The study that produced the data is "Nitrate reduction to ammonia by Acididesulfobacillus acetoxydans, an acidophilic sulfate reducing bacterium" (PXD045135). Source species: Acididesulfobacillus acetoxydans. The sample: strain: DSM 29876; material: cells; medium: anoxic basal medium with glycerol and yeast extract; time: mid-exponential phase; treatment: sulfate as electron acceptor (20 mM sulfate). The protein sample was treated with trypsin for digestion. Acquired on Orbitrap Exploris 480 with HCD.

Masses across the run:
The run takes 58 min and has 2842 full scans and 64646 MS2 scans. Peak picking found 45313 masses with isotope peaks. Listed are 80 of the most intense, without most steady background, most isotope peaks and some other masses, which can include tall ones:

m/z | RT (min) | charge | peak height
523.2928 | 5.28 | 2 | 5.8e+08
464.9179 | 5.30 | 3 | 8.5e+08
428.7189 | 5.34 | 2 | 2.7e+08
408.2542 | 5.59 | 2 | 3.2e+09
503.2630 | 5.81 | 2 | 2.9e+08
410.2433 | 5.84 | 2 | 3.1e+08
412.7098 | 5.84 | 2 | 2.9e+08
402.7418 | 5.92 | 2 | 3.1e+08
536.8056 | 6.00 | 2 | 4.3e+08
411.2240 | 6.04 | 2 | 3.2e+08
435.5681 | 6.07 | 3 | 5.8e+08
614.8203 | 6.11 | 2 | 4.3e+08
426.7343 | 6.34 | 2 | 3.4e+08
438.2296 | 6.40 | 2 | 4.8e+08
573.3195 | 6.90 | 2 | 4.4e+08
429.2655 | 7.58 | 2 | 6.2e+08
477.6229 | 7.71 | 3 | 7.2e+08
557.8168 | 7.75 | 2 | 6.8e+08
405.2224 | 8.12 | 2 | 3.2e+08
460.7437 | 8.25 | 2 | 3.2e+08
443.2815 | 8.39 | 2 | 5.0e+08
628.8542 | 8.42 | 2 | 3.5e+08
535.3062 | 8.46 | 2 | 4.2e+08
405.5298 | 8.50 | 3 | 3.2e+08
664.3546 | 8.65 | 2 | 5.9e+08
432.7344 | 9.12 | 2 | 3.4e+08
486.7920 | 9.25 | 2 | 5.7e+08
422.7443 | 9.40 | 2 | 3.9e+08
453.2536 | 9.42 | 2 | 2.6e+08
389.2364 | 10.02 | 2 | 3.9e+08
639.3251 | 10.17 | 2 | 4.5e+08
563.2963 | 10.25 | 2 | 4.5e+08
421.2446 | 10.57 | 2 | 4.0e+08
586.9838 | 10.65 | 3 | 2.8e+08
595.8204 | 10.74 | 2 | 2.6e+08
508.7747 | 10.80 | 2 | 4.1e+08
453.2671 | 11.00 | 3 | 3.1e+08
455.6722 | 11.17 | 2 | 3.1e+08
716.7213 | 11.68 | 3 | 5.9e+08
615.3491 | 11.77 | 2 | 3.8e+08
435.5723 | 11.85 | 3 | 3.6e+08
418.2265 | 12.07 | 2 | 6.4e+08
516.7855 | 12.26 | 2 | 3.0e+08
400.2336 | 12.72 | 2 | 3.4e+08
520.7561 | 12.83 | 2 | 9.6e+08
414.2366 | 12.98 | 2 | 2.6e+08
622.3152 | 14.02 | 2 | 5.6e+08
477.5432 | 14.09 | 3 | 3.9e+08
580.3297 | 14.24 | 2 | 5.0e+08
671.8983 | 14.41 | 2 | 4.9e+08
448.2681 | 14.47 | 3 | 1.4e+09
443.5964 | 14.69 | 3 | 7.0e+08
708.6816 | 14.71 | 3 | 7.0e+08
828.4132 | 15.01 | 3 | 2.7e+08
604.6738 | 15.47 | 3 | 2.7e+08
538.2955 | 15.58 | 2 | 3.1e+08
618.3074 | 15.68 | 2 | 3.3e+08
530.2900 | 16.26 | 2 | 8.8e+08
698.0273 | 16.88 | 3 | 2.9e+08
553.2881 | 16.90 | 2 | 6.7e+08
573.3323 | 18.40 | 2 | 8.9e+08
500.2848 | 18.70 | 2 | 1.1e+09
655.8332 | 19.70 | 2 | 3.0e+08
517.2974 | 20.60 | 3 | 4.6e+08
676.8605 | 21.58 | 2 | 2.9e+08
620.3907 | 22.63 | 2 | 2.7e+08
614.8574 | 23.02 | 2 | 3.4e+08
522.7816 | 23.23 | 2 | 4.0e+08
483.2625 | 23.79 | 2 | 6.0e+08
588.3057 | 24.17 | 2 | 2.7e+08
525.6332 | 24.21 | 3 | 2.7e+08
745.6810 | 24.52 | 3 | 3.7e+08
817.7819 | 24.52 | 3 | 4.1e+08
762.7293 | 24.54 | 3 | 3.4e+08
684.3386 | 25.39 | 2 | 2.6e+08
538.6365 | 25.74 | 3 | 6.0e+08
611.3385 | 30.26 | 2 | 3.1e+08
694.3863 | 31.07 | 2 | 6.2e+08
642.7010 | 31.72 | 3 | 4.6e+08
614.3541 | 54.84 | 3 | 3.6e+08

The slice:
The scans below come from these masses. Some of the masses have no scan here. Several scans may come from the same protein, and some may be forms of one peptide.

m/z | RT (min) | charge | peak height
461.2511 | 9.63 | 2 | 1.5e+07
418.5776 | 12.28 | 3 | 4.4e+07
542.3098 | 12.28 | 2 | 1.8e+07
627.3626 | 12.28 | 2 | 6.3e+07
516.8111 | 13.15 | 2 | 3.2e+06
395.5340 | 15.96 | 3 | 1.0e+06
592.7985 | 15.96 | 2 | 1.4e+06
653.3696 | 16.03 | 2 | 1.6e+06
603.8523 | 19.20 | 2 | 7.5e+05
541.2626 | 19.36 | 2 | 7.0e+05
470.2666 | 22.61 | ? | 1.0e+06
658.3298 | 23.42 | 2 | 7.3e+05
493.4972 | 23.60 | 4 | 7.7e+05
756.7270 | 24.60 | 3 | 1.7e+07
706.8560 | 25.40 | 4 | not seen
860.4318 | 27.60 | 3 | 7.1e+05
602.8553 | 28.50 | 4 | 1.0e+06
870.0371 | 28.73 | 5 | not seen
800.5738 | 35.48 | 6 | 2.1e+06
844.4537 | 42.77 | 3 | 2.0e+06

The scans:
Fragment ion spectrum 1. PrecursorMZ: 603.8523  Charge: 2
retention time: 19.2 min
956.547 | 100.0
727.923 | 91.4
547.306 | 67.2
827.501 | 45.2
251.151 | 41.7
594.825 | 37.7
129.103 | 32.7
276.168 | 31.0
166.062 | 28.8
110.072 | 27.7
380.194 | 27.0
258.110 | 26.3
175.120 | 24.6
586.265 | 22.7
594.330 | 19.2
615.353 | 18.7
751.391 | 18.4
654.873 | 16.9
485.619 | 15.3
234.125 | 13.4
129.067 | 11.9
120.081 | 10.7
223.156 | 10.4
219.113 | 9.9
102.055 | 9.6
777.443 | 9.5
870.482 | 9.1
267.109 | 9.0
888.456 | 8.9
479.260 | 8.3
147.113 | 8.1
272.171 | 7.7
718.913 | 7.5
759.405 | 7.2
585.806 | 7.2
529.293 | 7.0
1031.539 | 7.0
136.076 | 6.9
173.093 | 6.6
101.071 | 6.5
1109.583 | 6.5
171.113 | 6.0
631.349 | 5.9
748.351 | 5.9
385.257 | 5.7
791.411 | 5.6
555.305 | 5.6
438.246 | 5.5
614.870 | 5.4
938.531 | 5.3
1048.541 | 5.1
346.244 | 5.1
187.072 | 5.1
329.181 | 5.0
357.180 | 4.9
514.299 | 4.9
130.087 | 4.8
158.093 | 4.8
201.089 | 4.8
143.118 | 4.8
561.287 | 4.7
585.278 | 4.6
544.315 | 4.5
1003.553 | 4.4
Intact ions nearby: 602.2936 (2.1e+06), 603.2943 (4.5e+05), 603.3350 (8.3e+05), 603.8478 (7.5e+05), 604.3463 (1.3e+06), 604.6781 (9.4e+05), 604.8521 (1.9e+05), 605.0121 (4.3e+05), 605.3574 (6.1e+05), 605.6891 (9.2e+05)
Peak labels:
  102.06 Imm-E
  110.07 Imm-H
  158.09 y1-NH3
  175.12 y1
  223.16 a2
  251.15 b2
  272.17 y2
  380.19 b3
  385.26 y3
  479.26 b4
  514.30 y4
  547.31 y9²⁺
  615.35 y5
  827.50 y7
  938.53 y8-H2O
  956.55 y8
ID: IHEVLTEIPR, very strong, 99%
Source protein: Acetyl-CoA carboxylase (DEACI_2500, A0A8S0WGS3)

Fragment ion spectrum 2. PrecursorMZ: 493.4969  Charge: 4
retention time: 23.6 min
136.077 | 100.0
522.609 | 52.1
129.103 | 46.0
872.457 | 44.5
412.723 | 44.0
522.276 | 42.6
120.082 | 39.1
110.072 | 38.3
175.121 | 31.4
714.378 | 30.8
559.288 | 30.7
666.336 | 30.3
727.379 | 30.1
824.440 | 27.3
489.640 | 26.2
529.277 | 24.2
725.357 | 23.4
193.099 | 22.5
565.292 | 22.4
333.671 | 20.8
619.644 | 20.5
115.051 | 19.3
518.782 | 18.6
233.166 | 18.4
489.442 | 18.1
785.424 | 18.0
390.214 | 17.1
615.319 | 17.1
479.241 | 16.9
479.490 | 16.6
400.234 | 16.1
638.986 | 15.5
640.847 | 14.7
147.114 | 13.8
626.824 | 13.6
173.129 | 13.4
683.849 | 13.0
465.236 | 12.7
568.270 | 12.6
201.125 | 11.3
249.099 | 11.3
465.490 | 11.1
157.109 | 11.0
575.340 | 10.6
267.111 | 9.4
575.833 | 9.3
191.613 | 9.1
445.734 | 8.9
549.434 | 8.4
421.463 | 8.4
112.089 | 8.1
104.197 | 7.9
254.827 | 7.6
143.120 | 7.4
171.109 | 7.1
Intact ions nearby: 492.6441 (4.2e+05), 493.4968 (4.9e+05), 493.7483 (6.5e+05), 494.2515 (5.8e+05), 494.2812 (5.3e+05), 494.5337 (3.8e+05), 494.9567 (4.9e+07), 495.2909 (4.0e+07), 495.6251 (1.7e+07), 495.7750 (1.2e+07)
Peak labels:
  110.07 Imm-H
  112.09 Imm-R-NH3
  115.05 b2
  120.08 Imm-F
  136.08 Imm-Y
  157.11 y1-H2O
  175.12 y1
  249.10 EH-H2O internal
  267.11 EH internal
  333.67 y5²⁺
  390.21 y6²⁺
  400.23 y3
  445.73 y7-H2O²⁺
  479.24 y15⁴⁺
  479.49 y15⁴⁺ M+1
  518.78 y8²⁺
  522.28 y12³⁺
  522.61 y12³⁺ M+1
  529.28 y4
  565.29 y13³⁺
  619.64 y14³⁺
  640.85 y10²⁺
  666.34 y5
  714.38 y11²⁺
ID: GGYEHFMLKEIHEQPR, very strong, 99%
Source protein: Glutamine--fructose-6-phosphate aminotransferase [isomerizing] (glmS, A0A8S0VW29)

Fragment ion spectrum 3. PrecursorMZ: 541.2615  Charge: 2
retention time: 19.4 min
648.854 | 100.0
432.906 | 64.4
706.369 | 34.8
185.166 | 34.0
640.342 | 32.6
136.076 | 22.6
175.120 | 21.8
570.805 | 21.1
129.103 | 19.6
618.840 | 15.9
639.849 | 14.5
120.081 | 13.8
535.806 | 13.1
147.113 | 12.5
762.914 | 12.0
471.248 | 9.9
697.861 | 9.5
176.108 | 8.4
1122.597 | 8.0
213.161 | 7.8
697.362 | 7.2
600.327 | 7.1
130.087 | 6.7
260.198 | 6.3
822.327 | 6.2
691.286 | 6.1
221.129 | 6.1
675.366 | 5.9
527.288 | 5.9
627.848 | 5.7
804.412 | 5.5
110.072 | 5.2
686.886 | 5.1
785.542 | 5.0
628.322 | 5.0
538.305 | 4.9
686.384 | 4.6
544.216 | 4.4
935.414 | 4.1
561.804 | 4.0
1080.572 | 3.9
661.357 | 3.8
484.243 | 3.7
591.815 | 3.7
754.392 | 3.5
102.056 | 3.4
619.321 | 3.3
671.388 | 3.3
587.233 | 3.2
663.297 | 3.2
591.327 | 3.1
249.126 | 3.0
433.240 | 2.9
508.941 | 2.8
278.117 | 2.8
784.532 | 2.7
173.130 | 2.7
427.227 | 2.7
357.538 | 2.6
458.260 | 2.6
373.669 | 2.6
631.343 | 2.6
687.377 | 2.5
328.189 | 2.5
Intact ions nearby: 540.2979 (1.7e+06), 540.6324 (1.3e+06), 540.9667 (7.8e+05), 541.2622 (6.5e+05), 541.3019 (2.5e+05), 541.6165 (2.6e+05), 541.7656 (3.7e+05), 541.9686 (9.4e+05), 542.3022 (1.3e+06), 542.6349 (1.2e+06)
Peak labels:
  102.06 Imm-E
  110.07 Imm-H
  120.08 Imm-F
  129.10 y1-H2O
  130.09 y1-NH3
  136.08 Imm-Y
  147.11 y1
  260.20 y2
  278.12 b3
  484.24 y7²⁺
  538.31 y4
  544.22 b5
  675.37 y5
  691.29 b6
  804.41 y6
  822.33 b7
  935.41 b8
ID: GGYEHFMLK, very strong, 99%
Source protein: Glutamine--fructose-6-phosphate aminotransferase [isomerizing] (glmS, A0A8S0VW29)

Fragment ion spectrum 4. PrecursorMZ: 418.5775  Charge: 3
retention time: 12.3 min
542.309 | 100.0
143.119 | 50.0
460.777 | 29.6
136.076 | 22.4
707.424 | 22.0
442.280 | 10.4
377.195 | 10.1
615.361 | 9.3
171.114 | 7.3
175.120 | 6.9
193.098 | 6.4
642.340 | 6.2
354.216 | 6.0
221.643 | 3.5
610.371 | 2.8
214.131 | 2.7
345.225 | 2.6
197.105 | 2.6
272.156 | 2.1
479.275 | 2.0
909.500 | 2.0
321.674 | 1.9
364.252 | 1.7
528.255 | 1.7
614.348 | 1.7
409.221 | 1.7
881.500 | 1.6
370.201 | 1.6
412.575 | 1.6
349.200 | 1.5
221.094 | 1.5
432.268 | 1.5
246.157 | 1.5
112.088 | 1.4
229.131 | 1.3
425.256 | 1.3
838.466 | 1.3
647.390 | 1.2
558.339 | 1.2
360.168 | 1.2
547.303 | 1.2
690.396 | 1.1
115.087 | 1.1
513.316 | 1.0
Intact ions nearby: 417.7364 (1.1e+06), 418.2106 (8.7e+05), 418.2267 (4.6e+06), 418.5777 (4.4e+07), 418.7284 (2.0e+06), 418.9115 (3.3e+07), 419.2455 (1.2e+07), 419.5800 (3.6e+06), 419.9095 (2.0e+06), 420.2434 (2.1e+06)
Peak labels:
  112.09 Imm-R-NH3
  136.08 Imm-Y
  143.12 a2
  171.11 b2
  175.12 y1
  193.10 YG-CO internal
  214.13 GR internal
  221.09 YG internal
  221.64 y4²⁺
  229.13 y2-NH3
  246.16 y2
  345.23 y3
  354.22 y7²⁺
  377.20 YGR internal
  412.58 parent-H2O³⁺
  425.26 y4-NH3
  432.27 y8²⁺
  442.28 y4
  460.78 y9²⁺
  513.32 y5
  542.31 y10²⁺
  547.30 b5
  610.37 y6
  690.40 y7-NH3
  707.42 y7
  881.50 a9
  909.50 b9
ID: GLYGRPPAPVAR, very strong, 99%
Source protein: Acetyl-CoA carboxylase (DEACI_2500, A0A8S0WGS3)

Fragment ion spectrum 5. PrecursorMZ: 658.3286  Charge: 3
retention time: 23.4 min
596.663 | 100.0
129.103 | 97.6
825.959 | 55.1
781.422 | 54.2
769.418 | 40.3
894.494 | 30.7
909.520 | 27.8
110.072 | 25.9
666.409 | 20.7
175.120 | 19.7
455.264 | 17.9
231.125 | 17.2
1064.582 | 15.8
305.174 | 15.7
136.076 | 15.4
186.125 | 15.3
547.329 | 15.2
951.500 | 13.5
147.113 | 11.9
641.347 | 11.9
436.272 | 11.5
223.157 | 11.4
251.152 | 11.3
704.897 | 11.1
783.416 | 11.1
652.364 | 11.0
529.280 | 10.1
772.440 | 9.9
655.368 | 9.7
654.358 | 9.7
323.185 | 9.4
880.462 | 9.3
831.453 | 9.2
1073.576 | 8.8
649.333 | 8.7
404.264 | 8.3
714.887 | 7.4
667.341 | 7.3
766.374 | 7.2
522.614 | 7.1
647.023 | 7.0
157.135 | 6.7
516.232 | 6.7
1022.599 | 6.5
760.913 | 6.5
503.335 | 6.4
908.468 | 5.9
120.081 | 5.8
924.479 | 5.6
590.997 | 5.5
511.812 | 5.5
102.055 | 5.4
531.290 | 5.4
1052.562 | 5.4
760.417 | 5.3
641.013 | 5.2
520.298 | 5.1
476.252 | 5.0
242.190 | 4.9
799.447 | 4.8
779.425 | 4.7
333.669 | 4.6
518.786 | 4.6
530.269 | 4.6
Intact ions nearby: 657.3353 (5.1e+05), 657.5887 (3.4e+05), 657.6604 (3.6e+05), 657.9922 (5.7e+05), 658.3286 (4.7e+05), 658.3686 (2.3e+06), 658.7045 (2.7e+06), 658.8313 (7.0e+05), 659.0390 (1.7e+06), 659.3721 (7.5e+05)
Peak labels:
  102.06 Imm-E
  110.07 Imm-H
  120.08 Imm-F
  136.08 Imm-Y
  175.12 y1
  333.67 y5²⁺
  518.79 y8²⁺
  529.28 y4
  779.43 y6
  908.47 y7
ID: GGYEHFMLKEIHEQPR via the M+2 peak, strong, 85%
Source protein: Glutamine--fructose-6-phosphate aminotransferase [isomerizing] (glmS, A0A8S0VW29)

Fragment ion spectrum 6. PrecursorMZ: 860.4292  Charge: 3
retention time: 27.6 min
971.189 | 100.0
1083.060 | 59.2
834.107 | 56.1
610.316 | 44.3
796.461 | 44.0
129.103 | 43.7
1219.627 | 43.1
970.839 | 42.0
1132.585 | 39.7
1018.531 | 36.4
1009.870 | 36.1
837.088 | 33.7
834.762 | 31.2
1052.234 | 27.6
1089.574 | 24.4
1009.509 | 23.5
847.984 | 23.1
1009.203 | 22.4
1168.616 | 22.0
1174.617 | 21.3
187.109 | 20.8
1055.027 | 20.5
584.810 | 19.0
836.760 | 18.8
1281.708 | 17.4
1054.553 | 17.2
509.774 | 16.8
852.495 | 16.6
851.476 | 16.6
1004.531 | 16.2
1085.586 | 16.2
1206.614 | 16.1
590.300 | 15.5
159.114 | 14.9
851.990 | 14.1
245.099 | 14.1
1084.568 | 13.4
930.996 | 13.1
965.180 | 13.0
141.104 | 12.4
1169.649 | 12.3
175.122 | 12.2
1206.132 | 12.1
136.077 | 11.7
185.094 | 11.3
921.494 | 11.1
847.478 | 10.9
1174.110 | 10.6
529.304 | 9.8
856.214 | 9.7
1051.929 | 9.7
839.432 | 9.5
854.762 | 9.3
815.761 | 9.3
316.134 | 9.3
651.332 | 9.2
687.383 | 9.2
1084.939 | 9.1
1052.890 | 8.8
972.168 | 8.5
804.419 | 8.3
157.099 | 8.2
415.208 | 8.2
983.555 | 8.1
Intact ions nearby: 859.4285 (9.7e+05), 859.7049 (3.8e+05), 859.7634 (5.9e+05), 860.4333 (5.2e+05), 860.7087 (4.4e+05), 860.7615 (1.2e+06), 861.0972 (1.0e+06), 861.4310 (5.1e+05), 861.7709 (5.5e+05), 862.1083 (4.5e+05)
Peak labels:
  136.08 Imm-Y
  141.10 a2
  175.12 y1
  316.13 b3
  415.21 b4
  509.77 y9²⁺
  651.33 y12²⁺
  687.38 y6
  836.76 y23³⁺
  837.09 y23³⁺ M+1
  854.76 parent-NH3³⁺
  921.49 y8
  1018.53 y9
  1054.55 y19²⁺
  1083.06 y20²⁺
  1089.57 y10
  1132.59 y21²⁺
ID: APM[Oxidation]VGTFYRAPAPDAPSFVEVGQR, strong, 90%
Source protein: Acetyl-CoA carboxylase (DEACI_2500, A0A8S0WGS3)

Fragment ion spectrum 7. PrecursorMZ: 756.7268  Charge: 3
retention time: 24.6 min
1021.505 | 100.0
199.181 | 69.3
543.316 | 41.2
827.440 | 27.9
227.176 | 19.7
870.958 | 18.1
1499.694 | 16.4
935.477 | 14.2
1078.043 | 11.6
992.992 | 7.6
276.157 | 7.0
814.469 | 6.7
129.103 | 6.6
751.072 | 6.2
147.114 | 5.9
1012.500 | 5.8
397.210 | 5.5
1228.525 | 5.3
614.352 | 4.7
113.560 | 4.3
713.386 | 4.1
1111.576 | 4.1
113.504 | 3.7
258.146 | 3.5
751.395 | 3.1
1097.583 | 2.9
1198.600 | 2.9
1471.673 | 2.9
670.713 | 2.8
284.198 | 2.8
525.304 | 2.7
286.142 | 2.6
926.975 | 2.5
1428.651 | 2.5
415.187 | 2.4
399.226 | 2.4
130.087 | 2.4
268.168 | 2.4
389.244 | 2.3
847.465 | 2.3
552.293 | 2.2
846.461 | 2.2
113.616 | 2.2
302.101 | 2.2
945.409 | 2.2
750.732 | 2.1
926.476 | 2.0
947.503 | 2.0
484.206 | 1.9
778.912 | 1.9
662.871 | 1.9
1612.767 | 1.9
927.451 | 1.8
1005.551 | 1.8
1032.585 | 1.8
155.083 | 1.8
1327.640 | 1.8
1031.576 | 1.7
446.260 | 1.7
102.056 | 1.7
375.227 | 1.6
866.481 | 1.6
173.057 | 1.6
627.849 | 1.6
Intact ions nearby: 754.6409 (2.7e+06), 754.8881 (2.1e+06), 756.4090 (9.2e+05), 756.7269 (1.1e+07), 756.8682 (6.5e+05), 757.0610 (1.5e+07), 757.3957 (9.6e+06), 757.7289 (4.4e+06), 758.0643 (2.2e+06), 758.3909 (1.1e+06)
Peak labels:
  102.06 Imm-E
  129.10 y1-H2O
  130.09 y1-NH3
  147.11 y1
  155.08 PG internal
  173.06 GD internal
  199.18 a2
  227.18 b2
  258.15 y2-H2O
  268.17 PGL internal
  276.16 y2
  284.20 b3
  286.14 IGD internal
  302.10 GDE internal
  389.24 y3
  397.21 PGLE internal
  399.23 b4
  415.19 IGDE internal
  446.26 y4
  525.30 y5-H2O
  543.32 y5
  614.35 y6
  662.87 y13²⁺
  713.39 y14²⁺
  750.73 parent-H2O³⁺
  778.91 y15²⁺
  814.47 y8
  827.44 y16²⁺
  870.96 y17²⁺
  926.48 y18-H2O²⁺
  926.98 y18-NH3²⁺
  935.48 y18²⁺
  992.99 y19²⁺
  1012.50 y20-H2O²⁺
  1021.51 y20²⁺
  1078.04 y21²⁺
  1097.58 y11
ID: IIGDESPMTARPADSLAPGLEK, very strong, 99%
Source protein: Acetyl-CoA carboxylase (DEACI_2500, A0A8S0WGS3)

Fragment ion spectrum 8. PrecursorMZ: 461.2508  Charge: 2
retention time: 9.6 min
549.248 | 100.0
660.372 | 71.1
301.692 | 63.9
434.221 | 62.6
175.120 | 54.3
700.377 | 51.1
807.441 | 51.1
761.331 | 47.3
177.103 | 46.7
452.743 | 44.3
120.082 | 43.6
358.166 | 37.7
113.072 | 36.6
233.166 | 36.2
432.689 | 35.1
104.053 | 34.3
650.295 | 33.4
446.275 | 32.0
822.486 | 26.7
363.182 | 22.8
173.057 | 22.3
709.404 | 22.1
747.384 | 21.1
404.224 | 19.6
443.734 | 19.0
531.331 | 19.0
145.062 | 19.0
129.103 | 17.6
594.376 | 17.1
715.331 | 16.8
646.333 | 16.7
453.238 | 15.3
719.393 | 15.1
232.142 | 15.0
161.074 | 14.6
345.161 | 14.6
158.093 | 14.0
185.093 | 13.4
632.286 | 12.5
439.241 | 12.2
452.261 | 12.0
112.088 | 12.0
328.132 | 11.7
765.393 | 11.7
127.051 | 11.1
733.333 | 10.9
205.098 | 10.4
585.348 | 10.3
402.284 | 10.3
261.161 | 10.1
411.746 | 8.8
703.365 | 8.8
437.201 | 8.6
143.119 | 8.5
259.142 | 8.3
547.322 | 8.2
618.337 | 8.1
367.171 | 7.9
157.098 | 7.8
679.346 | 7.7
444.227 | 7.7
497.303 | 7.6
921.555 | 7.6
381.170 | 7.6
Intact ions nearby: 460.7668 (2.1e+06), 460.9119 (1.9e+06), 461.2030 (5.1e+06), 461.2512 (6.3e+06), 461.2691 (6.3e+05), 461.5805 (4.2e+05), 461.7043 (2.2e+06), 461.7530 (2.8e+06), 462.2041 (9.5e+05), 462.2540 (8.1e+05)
Peak labels:
  112.09 Imm-R-NH3
  120.08 Imm-F
  158.09 y1-NH3
  175.12 y1
  177.10 a2
  205.10 b2
  259.14 y2-NH3
  301.69 y5²⁺
  446.28 y4
  452.74 parent-NH3²⁺
  585.35 y5-NH3
  618.34 a6
  646.33 b6
  700.38 y6-NH3
  747.38 b7
ID: GFDRGLTR, very strong, 98%
Source protein: Acetyl-CoA carboxylase (DEACI_2500, A0A8S0WGS3)
Probably mixed in: DGDTAVIDYRKK/3 at m/z 460.91, with b2 173.06, y4 594.38, y5 709.40, y6 822.49, y7 921.56

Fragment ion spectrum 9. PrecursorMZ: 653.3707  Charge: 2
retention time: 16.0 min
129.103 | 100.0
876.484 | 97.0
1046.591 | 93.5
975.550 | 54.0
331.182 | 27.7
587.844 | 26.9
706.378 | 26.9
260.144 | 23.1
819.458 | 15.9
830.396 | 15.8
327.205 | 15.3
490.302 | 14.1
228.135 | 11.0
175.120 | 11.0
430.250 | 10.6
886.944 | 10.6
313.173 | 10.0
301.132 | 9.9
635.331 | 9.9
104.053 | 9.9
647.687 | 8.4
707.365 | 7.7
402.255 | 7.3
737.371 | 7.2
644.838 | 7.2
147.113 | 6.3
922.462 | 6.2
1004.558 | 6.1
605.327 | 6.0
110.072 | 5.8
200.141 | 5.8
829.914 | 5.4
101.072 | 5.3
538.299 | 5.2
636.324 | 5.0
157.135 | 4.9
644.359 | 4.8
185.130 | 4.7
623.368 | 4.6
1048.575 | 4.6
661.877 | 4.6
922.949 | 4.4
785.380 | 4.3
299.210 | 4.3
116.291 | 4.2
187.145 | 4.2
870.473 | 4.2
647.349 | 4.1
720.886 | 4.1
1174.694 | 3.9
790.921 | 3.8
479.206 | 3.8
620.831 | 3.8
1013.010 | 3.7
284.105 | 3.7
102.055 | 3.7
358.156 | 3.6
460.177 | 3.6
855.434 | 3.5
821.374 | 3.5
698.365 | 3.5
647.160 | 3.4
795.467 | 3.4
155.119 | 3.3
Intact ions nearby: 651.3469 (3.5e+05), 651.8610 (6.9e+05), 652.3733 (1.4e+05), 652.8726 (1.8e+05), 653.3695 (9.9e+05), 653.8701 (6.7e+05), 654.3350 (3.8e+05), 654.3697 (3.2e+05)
Peak labels:
  104.05 Imm-M
  175.12 y1
  200.14 KA internal
  228.14 AVG internal
  260.14 b2
  299.21 KAV internal
  313.17 b3-H2O
  331.18 b3
  402.26 a4
  430.25 b4
  490.30 y4
  587.84 y11²⁺
  605.33 y5
  644.36 parent-H2O²⁺
  706.38 y6
  819.46 y7
  876.48 y8
  975.55 y9
  1046.59 y10
  1174.69 y11
ID: MKAVGITDTTLR, very strong, 99%
Source protein: Acetyl-CoA carboxylase (DEACI_2500, A0A8S0WGS3)

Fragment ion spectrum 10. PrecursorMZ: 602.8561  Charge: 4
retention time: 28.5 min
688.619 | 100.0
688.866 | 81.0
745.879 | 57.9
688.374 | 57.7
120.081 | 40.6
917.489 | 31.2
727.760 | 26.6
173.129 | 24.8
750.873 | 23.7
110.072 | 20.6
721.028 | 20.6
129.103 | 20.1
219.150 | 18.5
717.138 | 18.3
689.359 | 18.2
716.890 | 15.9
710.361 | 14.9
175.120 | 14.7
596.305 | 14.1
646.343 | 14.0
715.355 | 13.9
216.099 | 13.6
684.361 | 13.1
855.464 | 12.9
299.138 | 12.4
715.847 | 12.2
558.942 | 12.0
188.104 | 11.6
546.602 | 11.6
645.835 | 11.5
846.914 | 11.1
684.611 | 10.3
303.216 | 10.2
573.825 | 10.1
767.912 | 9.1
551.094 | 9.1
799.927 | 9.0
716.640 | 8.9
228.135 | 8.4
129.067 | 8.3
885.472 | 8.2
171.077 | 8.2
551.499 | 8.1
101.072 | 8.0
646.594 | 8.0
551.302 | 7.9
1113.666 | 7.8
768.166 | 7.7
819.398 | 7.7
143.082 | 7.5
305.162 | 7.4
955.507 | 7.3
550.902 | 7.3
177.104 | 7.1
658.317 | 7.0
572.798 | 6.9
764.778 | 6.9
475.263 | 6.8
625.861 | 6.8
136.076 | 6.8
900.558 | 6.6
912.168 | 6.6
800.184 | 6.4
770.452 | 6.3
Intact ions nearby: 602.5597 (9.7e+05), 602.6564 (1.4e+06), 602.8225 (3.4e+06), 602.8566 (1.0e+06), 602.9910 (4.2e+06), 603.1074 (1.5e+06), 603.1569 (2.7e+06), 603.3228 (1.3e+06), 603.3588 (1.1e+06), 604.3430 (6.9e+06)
Peak labels:
  101.07 Imm-Q
  175.12 y1
  228.14 b2
  727.76 y20³⁺
  770.45 y21³⁺
  900.56 y7
ID: VQGAAAKEDAKLNLVEIKELIR, weak, 60%
Source protein: Acetyl-CoA carboxylase (DEACI_2500, A0A8S0WGS3), if the peptide is right

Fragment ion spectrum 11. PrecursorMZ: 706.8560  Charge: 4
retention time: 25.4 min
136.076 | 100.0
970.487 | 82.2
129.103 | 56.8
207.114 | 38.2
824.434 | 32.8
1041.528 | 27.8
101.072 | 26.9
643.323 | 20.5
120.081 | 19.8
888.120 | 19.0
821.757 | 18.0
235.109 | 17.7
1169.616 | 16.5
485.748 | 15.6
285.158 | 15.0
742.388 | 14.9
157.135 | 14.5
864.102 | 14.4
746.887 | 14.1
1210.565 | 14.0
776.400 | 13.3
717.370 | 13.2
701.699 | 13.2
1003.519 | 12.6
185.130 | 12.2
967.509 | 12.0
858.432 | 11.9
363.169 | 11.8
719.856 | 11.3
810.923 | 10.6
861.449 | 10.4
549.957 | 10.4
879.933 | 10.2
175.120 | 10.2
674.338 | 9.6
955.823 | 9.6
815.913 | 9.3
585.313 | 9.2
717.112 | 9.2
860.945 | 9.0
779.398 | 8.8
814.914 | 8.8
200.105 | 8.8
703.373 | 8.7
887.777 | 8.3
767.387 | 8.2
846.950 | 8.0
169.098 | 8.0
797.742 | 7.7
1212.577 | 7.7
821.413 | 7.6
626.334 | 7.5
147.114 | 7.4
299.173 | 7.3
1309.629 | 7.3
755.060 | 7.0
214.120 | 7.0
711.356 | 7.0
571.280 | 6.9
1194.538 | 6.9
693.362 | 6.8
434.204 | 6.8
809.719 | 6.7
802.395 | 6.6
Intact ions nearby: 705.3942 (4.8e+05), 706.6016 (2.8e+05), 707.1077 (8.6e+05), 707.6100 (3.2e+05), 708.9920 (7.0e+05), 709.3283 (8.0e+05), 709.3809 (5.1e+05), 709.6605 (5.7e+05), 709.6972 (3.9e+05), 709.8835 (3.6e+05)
Peak labels:
  101.07 Imm-Q
  120.08 Imm-F
  136.08 Imm-Y
  169.10 AP internal
  175.12 y1
  200.11 AQ internal
  207.11 a2
  235.11 b2
  363.17 b3
  434.20 b4
  485.75 y8²⁺
  585.31 y10²⁺
  626.33 y11-NH3²⁺
  643.32 y5
  742.39 y6
  755.06 y19³⁺
  797.74 y20³⁺
  821.41 y21³⁺
  864.10 y22³⁺
  887.78 y23³⁺
  970.49 y8
  1041.53 y9
  1169.62 y10
ID: YAQAQARPENYTYVKAPMVGTFYR, strong, 90%
Source protein: Acetyl-CoA carboxylase (DEACI_2500, A0A8S0WGS3)

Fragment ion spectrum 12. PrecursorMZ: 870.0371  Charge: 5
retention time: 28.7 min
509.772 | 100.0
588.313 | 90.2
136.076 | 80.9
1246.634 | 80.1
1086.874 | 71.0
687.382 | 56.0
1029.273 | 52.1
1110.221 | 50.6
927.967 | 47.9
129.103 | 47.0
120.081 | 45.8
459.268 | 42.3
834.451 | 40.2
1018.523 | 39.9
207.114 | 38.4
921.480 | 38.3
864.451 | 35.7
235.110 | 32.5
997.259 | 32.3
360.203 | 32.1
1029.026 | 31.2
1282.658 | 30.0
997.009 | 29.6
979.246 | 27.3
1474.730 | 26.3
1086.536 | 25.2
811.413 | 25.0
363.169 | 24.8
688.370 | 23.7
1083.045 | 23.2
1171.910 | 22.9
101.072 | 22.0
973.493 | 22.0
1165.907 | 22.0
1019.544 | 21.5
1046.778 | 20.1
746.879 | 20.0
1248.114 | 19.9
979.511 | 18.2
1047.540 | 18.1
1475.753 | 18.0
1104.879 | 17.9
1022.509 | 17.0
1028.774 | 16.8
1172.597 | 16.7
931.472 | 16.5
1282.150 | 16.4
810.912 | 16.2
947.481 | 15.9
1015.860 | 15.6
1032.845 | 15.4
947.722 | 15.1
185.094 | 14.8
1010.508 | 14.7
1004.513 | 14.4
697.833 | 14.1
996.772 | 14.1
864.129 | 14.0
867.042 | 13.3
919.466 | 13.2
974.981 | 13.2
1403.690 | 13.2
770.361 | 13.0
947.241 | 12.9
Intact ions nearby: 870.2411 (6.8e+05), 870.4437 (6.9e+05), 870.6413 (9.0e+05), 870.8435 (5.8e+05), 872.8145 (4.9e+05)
Relative to scan 11, the neutral mass is about 1521.75 Da heavier. The peaks in common include scan 11's b2 and b3. Moved by the same mass, divided by the ion's charge: scan 11's y8²⁺ to 1246.63 (y23²⁺ here).
Peak labels:
  101.07 Imm-Q
  120.08 Imm-F
  136.08 Imm-Y
  185.09 PS internal
  207.11 a2
  235.11 b2
  360.20 y3
  363.17 b3
  459.27 y4
  509.77 y9²⁺
  588.31 y5
  687.38 y6
  770.36 b13-NH3²⁺
  834.45 y7
  921.48 y8
  927.97 b16²⁺
  1018.52 y9
  1083.05 y20²⁺
  1086.54 b29³⁺
  1086.87 b29³⁺ M+1
  1110.22 b30³⁺
  1246.63 y23²⁺
  1282.15 y24²⁺
  1282.66 y24²⁺ M+1
  1403.69 b24²⁺
ID: YAQAQARPENYTYVKAPMVGTFYRAPAPDAPSFVEVGQR, strong, 90%
Source protein: Acetyl-CoA carboxylase (DEACI_2500, A0A8S0WGS3)

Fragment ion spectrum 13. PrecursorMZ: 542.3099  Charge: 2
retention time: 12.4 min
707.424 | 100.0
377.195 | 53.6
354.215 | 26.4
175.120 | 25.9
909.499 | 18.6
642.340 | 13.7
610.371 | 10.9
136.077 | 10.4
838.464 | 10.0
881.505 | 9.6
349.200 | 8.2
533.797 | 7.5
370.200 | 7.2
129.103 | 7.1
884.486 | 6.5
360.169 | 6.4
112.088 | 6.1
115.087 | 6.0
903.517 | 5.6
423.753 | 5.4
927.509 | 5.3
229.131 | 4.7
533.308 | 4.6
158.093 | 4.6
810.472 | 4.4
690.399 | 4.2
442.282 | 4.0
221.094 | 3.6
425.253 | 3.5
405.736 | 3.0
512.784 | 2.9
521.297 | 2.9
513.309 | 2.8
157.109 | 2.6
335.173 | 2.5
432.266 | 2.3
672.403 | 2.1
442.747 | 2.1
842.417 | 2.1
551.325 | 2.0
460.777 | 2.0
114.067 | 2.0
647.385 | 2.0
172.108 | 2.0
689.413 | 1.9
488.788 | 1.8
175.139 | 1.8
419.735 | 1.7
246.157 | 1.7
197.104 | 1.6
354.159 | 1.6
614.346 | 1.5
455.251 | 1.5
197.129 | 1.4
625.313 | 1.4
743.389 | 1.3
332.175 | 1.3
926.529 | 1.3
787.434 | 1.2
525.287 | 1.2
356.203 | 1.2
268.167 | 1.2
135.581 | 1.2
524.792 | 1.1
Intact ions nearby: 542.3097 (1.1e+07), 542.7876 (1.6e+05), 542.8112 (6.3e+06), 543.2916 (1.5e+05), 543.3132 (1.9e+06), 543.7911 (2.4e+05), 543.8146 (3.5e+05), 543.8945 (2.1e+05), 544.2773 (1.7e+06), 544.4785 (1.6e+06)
Relative to scan 4, the neutral mass is about 170.11 Da lighter. The two peak together, so the shorter may have broken off the longer in the ion source. Recurring here: that scan's y1, y2, y4, y6, y7, y7²⁺, y8²⁺ and y9²⁺. Shifted by that mass: that scan's b5 to 377.20 (b3 here).
Peak labels:
  112.09 Imm-R-NH3
  136.08 Imm-Y
  157.11 y1-H2O
  158.09 y1-NH3
  175.12 y1
  197.13 PV internal
  221.09 b2
  229.13 y2-NH3
  246.16 y2
  268.17 APV internal
  349.20 a3
  354.22 y7²⁺
  360.17 b3-NH3
  370.20 b7²⁺
  377.20 b3
  419.74 b8²⁺
  423.75 y8-NH3²⁺
  425.25 y4-NH3
  432.27 y8²⁺
  442.28 y4
  455.25 b9²⁺
  460.78 y9²⁺
  533.31 parent-H2O²⁺
  533.80 parent-NH3²⁺
  610.37 y6
  614.35 a6
  625.31 b6-NH3
  642.34 b6
  690.40 y7-NH3
  707.42 y7
  810.47 a8
  838.46 b8
  881.51 a9
  903.52 y9-NH3
  909.50 b9
ID: YGRPPAPVAR, very strong, 99%
Source protein: Acetyl-CoA carboxylase (DEACI_2500, A0A8S0WGS3)

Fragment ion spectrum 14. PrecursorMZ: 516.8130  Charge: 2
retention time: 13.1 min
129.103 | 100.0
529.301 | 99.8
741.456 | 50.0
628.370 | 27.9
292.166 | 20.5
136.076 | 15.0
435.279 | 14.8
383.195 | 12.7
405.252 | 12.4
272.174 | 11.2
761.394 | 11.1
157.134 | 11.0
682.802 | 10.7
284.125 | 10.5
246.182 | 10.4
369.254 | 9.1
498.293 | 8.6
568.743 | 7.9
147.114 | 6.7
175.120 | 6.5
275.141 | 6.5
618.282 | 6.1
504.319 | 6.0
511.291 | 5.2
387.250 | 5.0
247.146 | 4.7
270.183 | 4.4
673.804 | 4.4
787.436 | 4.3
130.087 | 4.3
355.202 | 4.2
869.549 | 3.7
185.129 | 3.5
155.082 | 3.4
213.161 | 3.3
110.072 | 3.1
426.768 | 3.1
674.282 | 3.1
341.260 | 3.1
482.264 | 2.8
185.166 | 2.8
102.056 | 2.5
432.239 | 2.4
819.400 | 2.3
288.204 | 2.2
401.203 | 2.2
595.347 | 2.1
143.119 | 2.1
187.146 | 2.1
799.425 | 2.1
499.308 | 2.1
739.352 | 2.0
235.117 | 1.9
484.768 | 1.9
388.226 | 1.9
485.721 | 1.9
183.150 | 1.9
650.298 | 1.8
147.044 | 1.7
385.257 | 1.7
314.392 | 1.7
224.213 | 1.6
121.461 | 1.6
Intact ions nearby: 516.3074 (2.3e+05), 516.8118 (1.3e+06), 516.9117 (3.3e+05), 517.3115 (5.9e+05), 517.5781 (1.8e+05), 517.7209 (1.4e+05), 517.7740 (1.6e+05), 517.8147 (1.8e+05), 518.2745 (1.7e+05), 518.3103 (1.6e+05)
Peak labels:
  102.06 Imm-E
  129.10 y1-H2O
  130.09 y1-NH3
  136.08 Imm-Y
  147.11 y1
  155.08 PG internal
  185.17 LV-CO internal
  213.16 LV internal
  246.18 y2
  275.14 b2-NH3
  284.13 PGE internal
  292.17 b2
  383.20 VPGE internal
  388.23 b3-NH3
  405.25 b3
  426.77 y8-NH3²⁺
  435.28 y8²⁺
  504.32 b4
  511.29 y5-H2O
  529.30 y5
  628.37 y6
  741.46 y7
  787.44 b7
  869.55 y8
ID: YKLVPGEVK, very strong, 99%
Source protein: Acetyl-CoA carboxylase (DEACI_2500, A0A8S0WGS3)

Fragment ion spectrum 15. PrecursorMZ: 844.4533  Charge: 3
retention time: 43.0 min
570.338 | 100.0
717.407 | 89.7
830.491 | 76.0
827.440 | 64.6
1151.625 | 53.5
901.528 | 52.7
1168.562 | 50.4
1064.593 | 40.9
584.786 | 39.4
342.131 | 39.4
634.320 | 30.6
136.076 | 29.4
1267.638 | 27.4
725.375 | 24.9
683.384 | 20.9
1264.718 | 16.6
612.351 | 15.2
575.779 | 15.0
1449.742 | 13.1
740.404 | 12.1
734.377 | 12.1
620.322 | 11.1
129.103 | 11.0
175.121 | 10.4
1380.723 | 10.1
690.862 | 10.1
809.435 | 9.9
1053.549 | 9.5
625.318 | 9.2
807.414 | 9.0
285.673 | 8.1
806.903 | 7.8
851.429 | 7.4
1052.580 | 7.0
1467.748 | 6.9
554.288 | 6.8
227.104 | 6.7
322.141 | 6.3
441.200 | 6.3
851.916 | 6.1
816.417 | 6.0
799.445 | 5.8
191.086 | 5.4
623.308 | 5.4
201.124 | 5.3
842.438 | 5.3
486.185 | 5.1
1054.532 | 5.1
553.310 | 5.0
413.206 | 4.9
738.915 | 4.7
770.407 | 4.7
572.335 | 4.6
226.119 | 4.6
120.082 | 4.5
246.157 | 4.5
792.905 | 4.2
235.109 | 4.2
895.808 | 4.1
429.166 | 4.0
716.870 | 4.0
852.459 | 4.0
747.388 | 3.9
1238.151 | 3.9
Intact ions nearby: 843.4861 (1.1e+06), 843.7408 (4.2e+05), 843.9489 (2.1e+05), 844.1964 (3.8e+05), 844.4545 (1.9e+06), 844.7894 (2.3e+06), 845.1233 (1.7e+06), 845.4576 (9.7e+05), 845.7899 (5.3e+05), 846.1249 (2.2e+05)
Peak labels:
  120.08 Imm-F
  136.08 Imm-Y
  175.12 y1
  201.12 LS internal
  226.12 PQ internal
  227.10 PE internal
  235.11 YA internal
  246.16 y2
  285.67 y5²⁺
  322.14 SYA internal
  342.13 PED internal
  429.17 SPED internal
  441.20 PEDV internal
  553.31 y5-NH3
  554.29 PEDVL internal
  570.34 y5
  575.78 b12-H2O²⁺
  584.79 b12²⁺
  612.35 b6
  625.32 b13-H2O²⁺
  634.32 b13²⁺
  683.38 b7
  690.86 b14²⁺
  717.41 y6
  725.38 b15-H2O²⁺
  734.38 b15²⁺
  740.40 b8
  799.45 a9
  806.90 b16-H2O²⁺
  809.44 b9-H2O
  827.44 b9
  830.49 y7
  851.43 b17²⁺
  901.53 y8
  1064.59 y9
  1151.63 y10
  1168.56 b12
  1264.72 y11
  1267.64 b13
  1380.72 b14
  1449.74 b15-H2O
  1467.75 b15
ID: RDLGGLAGSPEDVLSYALFPQVAR, very strong, 99%
Source protein: Acetyl-CoA carboxylase (DEACI_2500, A0A8S0WGS3)

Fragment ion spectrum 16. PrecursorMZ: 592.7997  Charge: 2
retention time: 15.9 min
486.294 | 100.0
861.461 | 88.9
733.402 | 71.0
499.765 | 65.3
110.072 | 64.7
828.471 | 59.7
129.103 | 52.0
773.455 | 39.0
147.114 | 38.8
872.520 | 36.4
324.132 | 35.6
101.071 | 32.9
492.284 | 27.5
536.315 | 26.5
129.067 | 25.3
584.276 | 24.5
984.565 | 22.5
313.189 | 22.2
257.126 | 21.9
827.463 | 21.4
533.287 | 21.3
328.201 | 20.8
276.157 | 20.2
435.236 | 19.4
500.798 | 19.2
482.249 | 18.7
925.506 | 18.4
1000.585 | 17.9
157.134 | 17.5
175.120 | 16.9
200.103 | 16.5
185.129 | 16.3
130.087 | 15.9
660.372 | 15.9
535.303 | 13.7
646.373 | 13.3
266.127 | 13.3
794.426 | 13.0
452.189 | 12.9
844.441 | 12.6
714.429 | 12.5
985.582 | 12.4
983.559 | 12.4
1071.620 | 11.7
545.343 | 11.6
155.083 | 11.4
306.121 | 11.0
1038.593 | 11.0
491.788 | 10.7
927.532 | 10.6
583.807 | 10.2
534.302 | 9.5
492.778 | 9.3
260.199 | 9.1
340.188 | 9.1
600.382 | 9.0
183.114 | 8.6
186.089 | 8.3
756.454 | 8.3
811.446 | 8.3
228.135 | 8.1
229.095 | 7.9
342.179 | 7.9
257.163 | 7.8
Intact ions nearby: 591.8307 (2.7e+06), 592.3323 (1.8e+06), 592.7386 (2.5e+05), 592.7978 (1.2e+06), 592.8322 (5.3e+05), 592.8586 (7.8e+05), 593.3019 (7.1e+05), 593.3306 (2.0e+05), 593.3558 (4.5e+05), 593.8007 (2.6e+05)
Peak labels:
  101.07 Imm-Q
  110.07 Imm-H
  175.12 y1
  306.12 b3-H2O
  324.13 b3
  452.19 b4
  499.77 y8²⁺
  533.29 y4
  646.37 y5
  733.40 y6
  844.44 y7-NH3
  861.46 y7
ID: DAHQSLWATR, very strong, 99%
Source protein: Acetyl-CoA carboxylase (DEACI_2500, A0A8S0WGS3)
Probably mixed in: LAQVLDRELK/2 at m/z 592.86, with y1 147.11, b2 185.13, y2 260.20, b3 313.19, y4 545.34, y5 660.37, y6 773.46, y7 872.52, y8 1000.59, y9 1071.62

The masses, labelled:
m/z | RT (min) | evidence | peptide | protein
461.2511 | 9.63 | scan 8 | GFDRGLTR | Acetyl-CoA carboxylase (A0A8S0WGS3)
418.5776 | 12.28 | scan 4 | GLYGRPPAPVAR | Acetyl-CoA carboxylase (A0A8S0WGS3)
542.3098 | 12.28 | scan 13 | YGRPPAPVAR | Acetyl-CoA carboxylase (A0A8S0WGS3)
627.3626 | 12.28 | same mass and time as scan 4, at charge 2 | GLYGRPPAPVAR | Acetyl-CoA carboxylase (A0A8S0WGS3)
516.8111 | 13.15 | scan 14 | YKLVPGEVK | Acetyl-CoA carboxylase (A0A8S0WGS3)
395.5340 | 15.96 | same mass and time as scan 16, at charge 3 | DAHQSLWATR | Acetyl-CoA carboxylase (A0A8S0WGS3)
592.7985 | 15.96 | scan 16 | DAHQSLWATR | Acetyl-CoA carboxylase (A0A8S0WGS3)
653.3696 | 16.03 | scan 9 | MKAVGITDTTLR | Acetyl-CoA carboxylase (A0A8S0WGS3)
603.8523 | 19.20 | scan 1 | IHEVLTEIPR | Acetyl-CoA carboxylase (A0A8S0WGS3)
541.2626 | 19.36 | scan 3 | GGYEHFMLK | glmS
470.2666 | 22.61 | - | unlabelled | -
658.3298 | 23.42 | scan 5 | GGYEHFMLKEIHEQPR via the M+2 peak | glmS
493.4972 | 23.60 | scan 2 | GGYEHFMLKEIHEQPR | glmS
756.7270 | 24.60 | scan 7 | IIGDESPMTARPADSLAPGLEK | Acetyl-CoA carboxylase (A0A8S0WGS3)
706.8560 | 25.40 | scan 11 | YAQAQARPENYTYVKAPMVGTFYR | Acetyl-CoA carboxylase (A0A8S0WGS3)
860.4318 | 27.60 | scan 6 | APM[Oxidation]VGTFYRAPAPDAPSFVEVGQR | Acetyl-CoA carboxylase (A0A8S0WGS3)
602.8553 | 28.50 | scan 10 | VQGAAAKEDAKLNLVEIKELIR (uncertain) | Acetyl-CoA carboxylase (A0A8S0WGS3), if the peptide is right
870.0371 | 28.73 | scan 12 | YAQAQARPENYTYVKAPMVGTFYRAPAPDAPSFVEVGQR | Acetyl-CoA carboxylase (A0A8S0WGS3)
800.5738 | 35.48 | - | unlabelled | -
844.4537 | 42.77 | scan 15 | RDLGGLAGSPEDVLSYALFPQVAR | Acetyl-CoA carboxylase (A0A8S0WGS3)

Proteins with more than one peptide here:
- Scans 1, 4, 6, 7, 8, 9, 11, 12, 13, 14, 15 and 16: 12 peptides of Acetyl-CoA carboxylase (DEACI_2500, A0A8S0WGS3). These scans cover residues 1-22, 278-285, 317-326, 358-366, 371-382, 388-409, 412-435 and 541-579 of its 628 residues. Scan 10 may belong here too.
- Scans 2, 3 and 5: 2 peptides of Glutamine--fructose-6-phosphate aminotransferase [isomerizing] (glmS, A0A8S0VW29). These scans cover residues 247-262 of its 608 residues.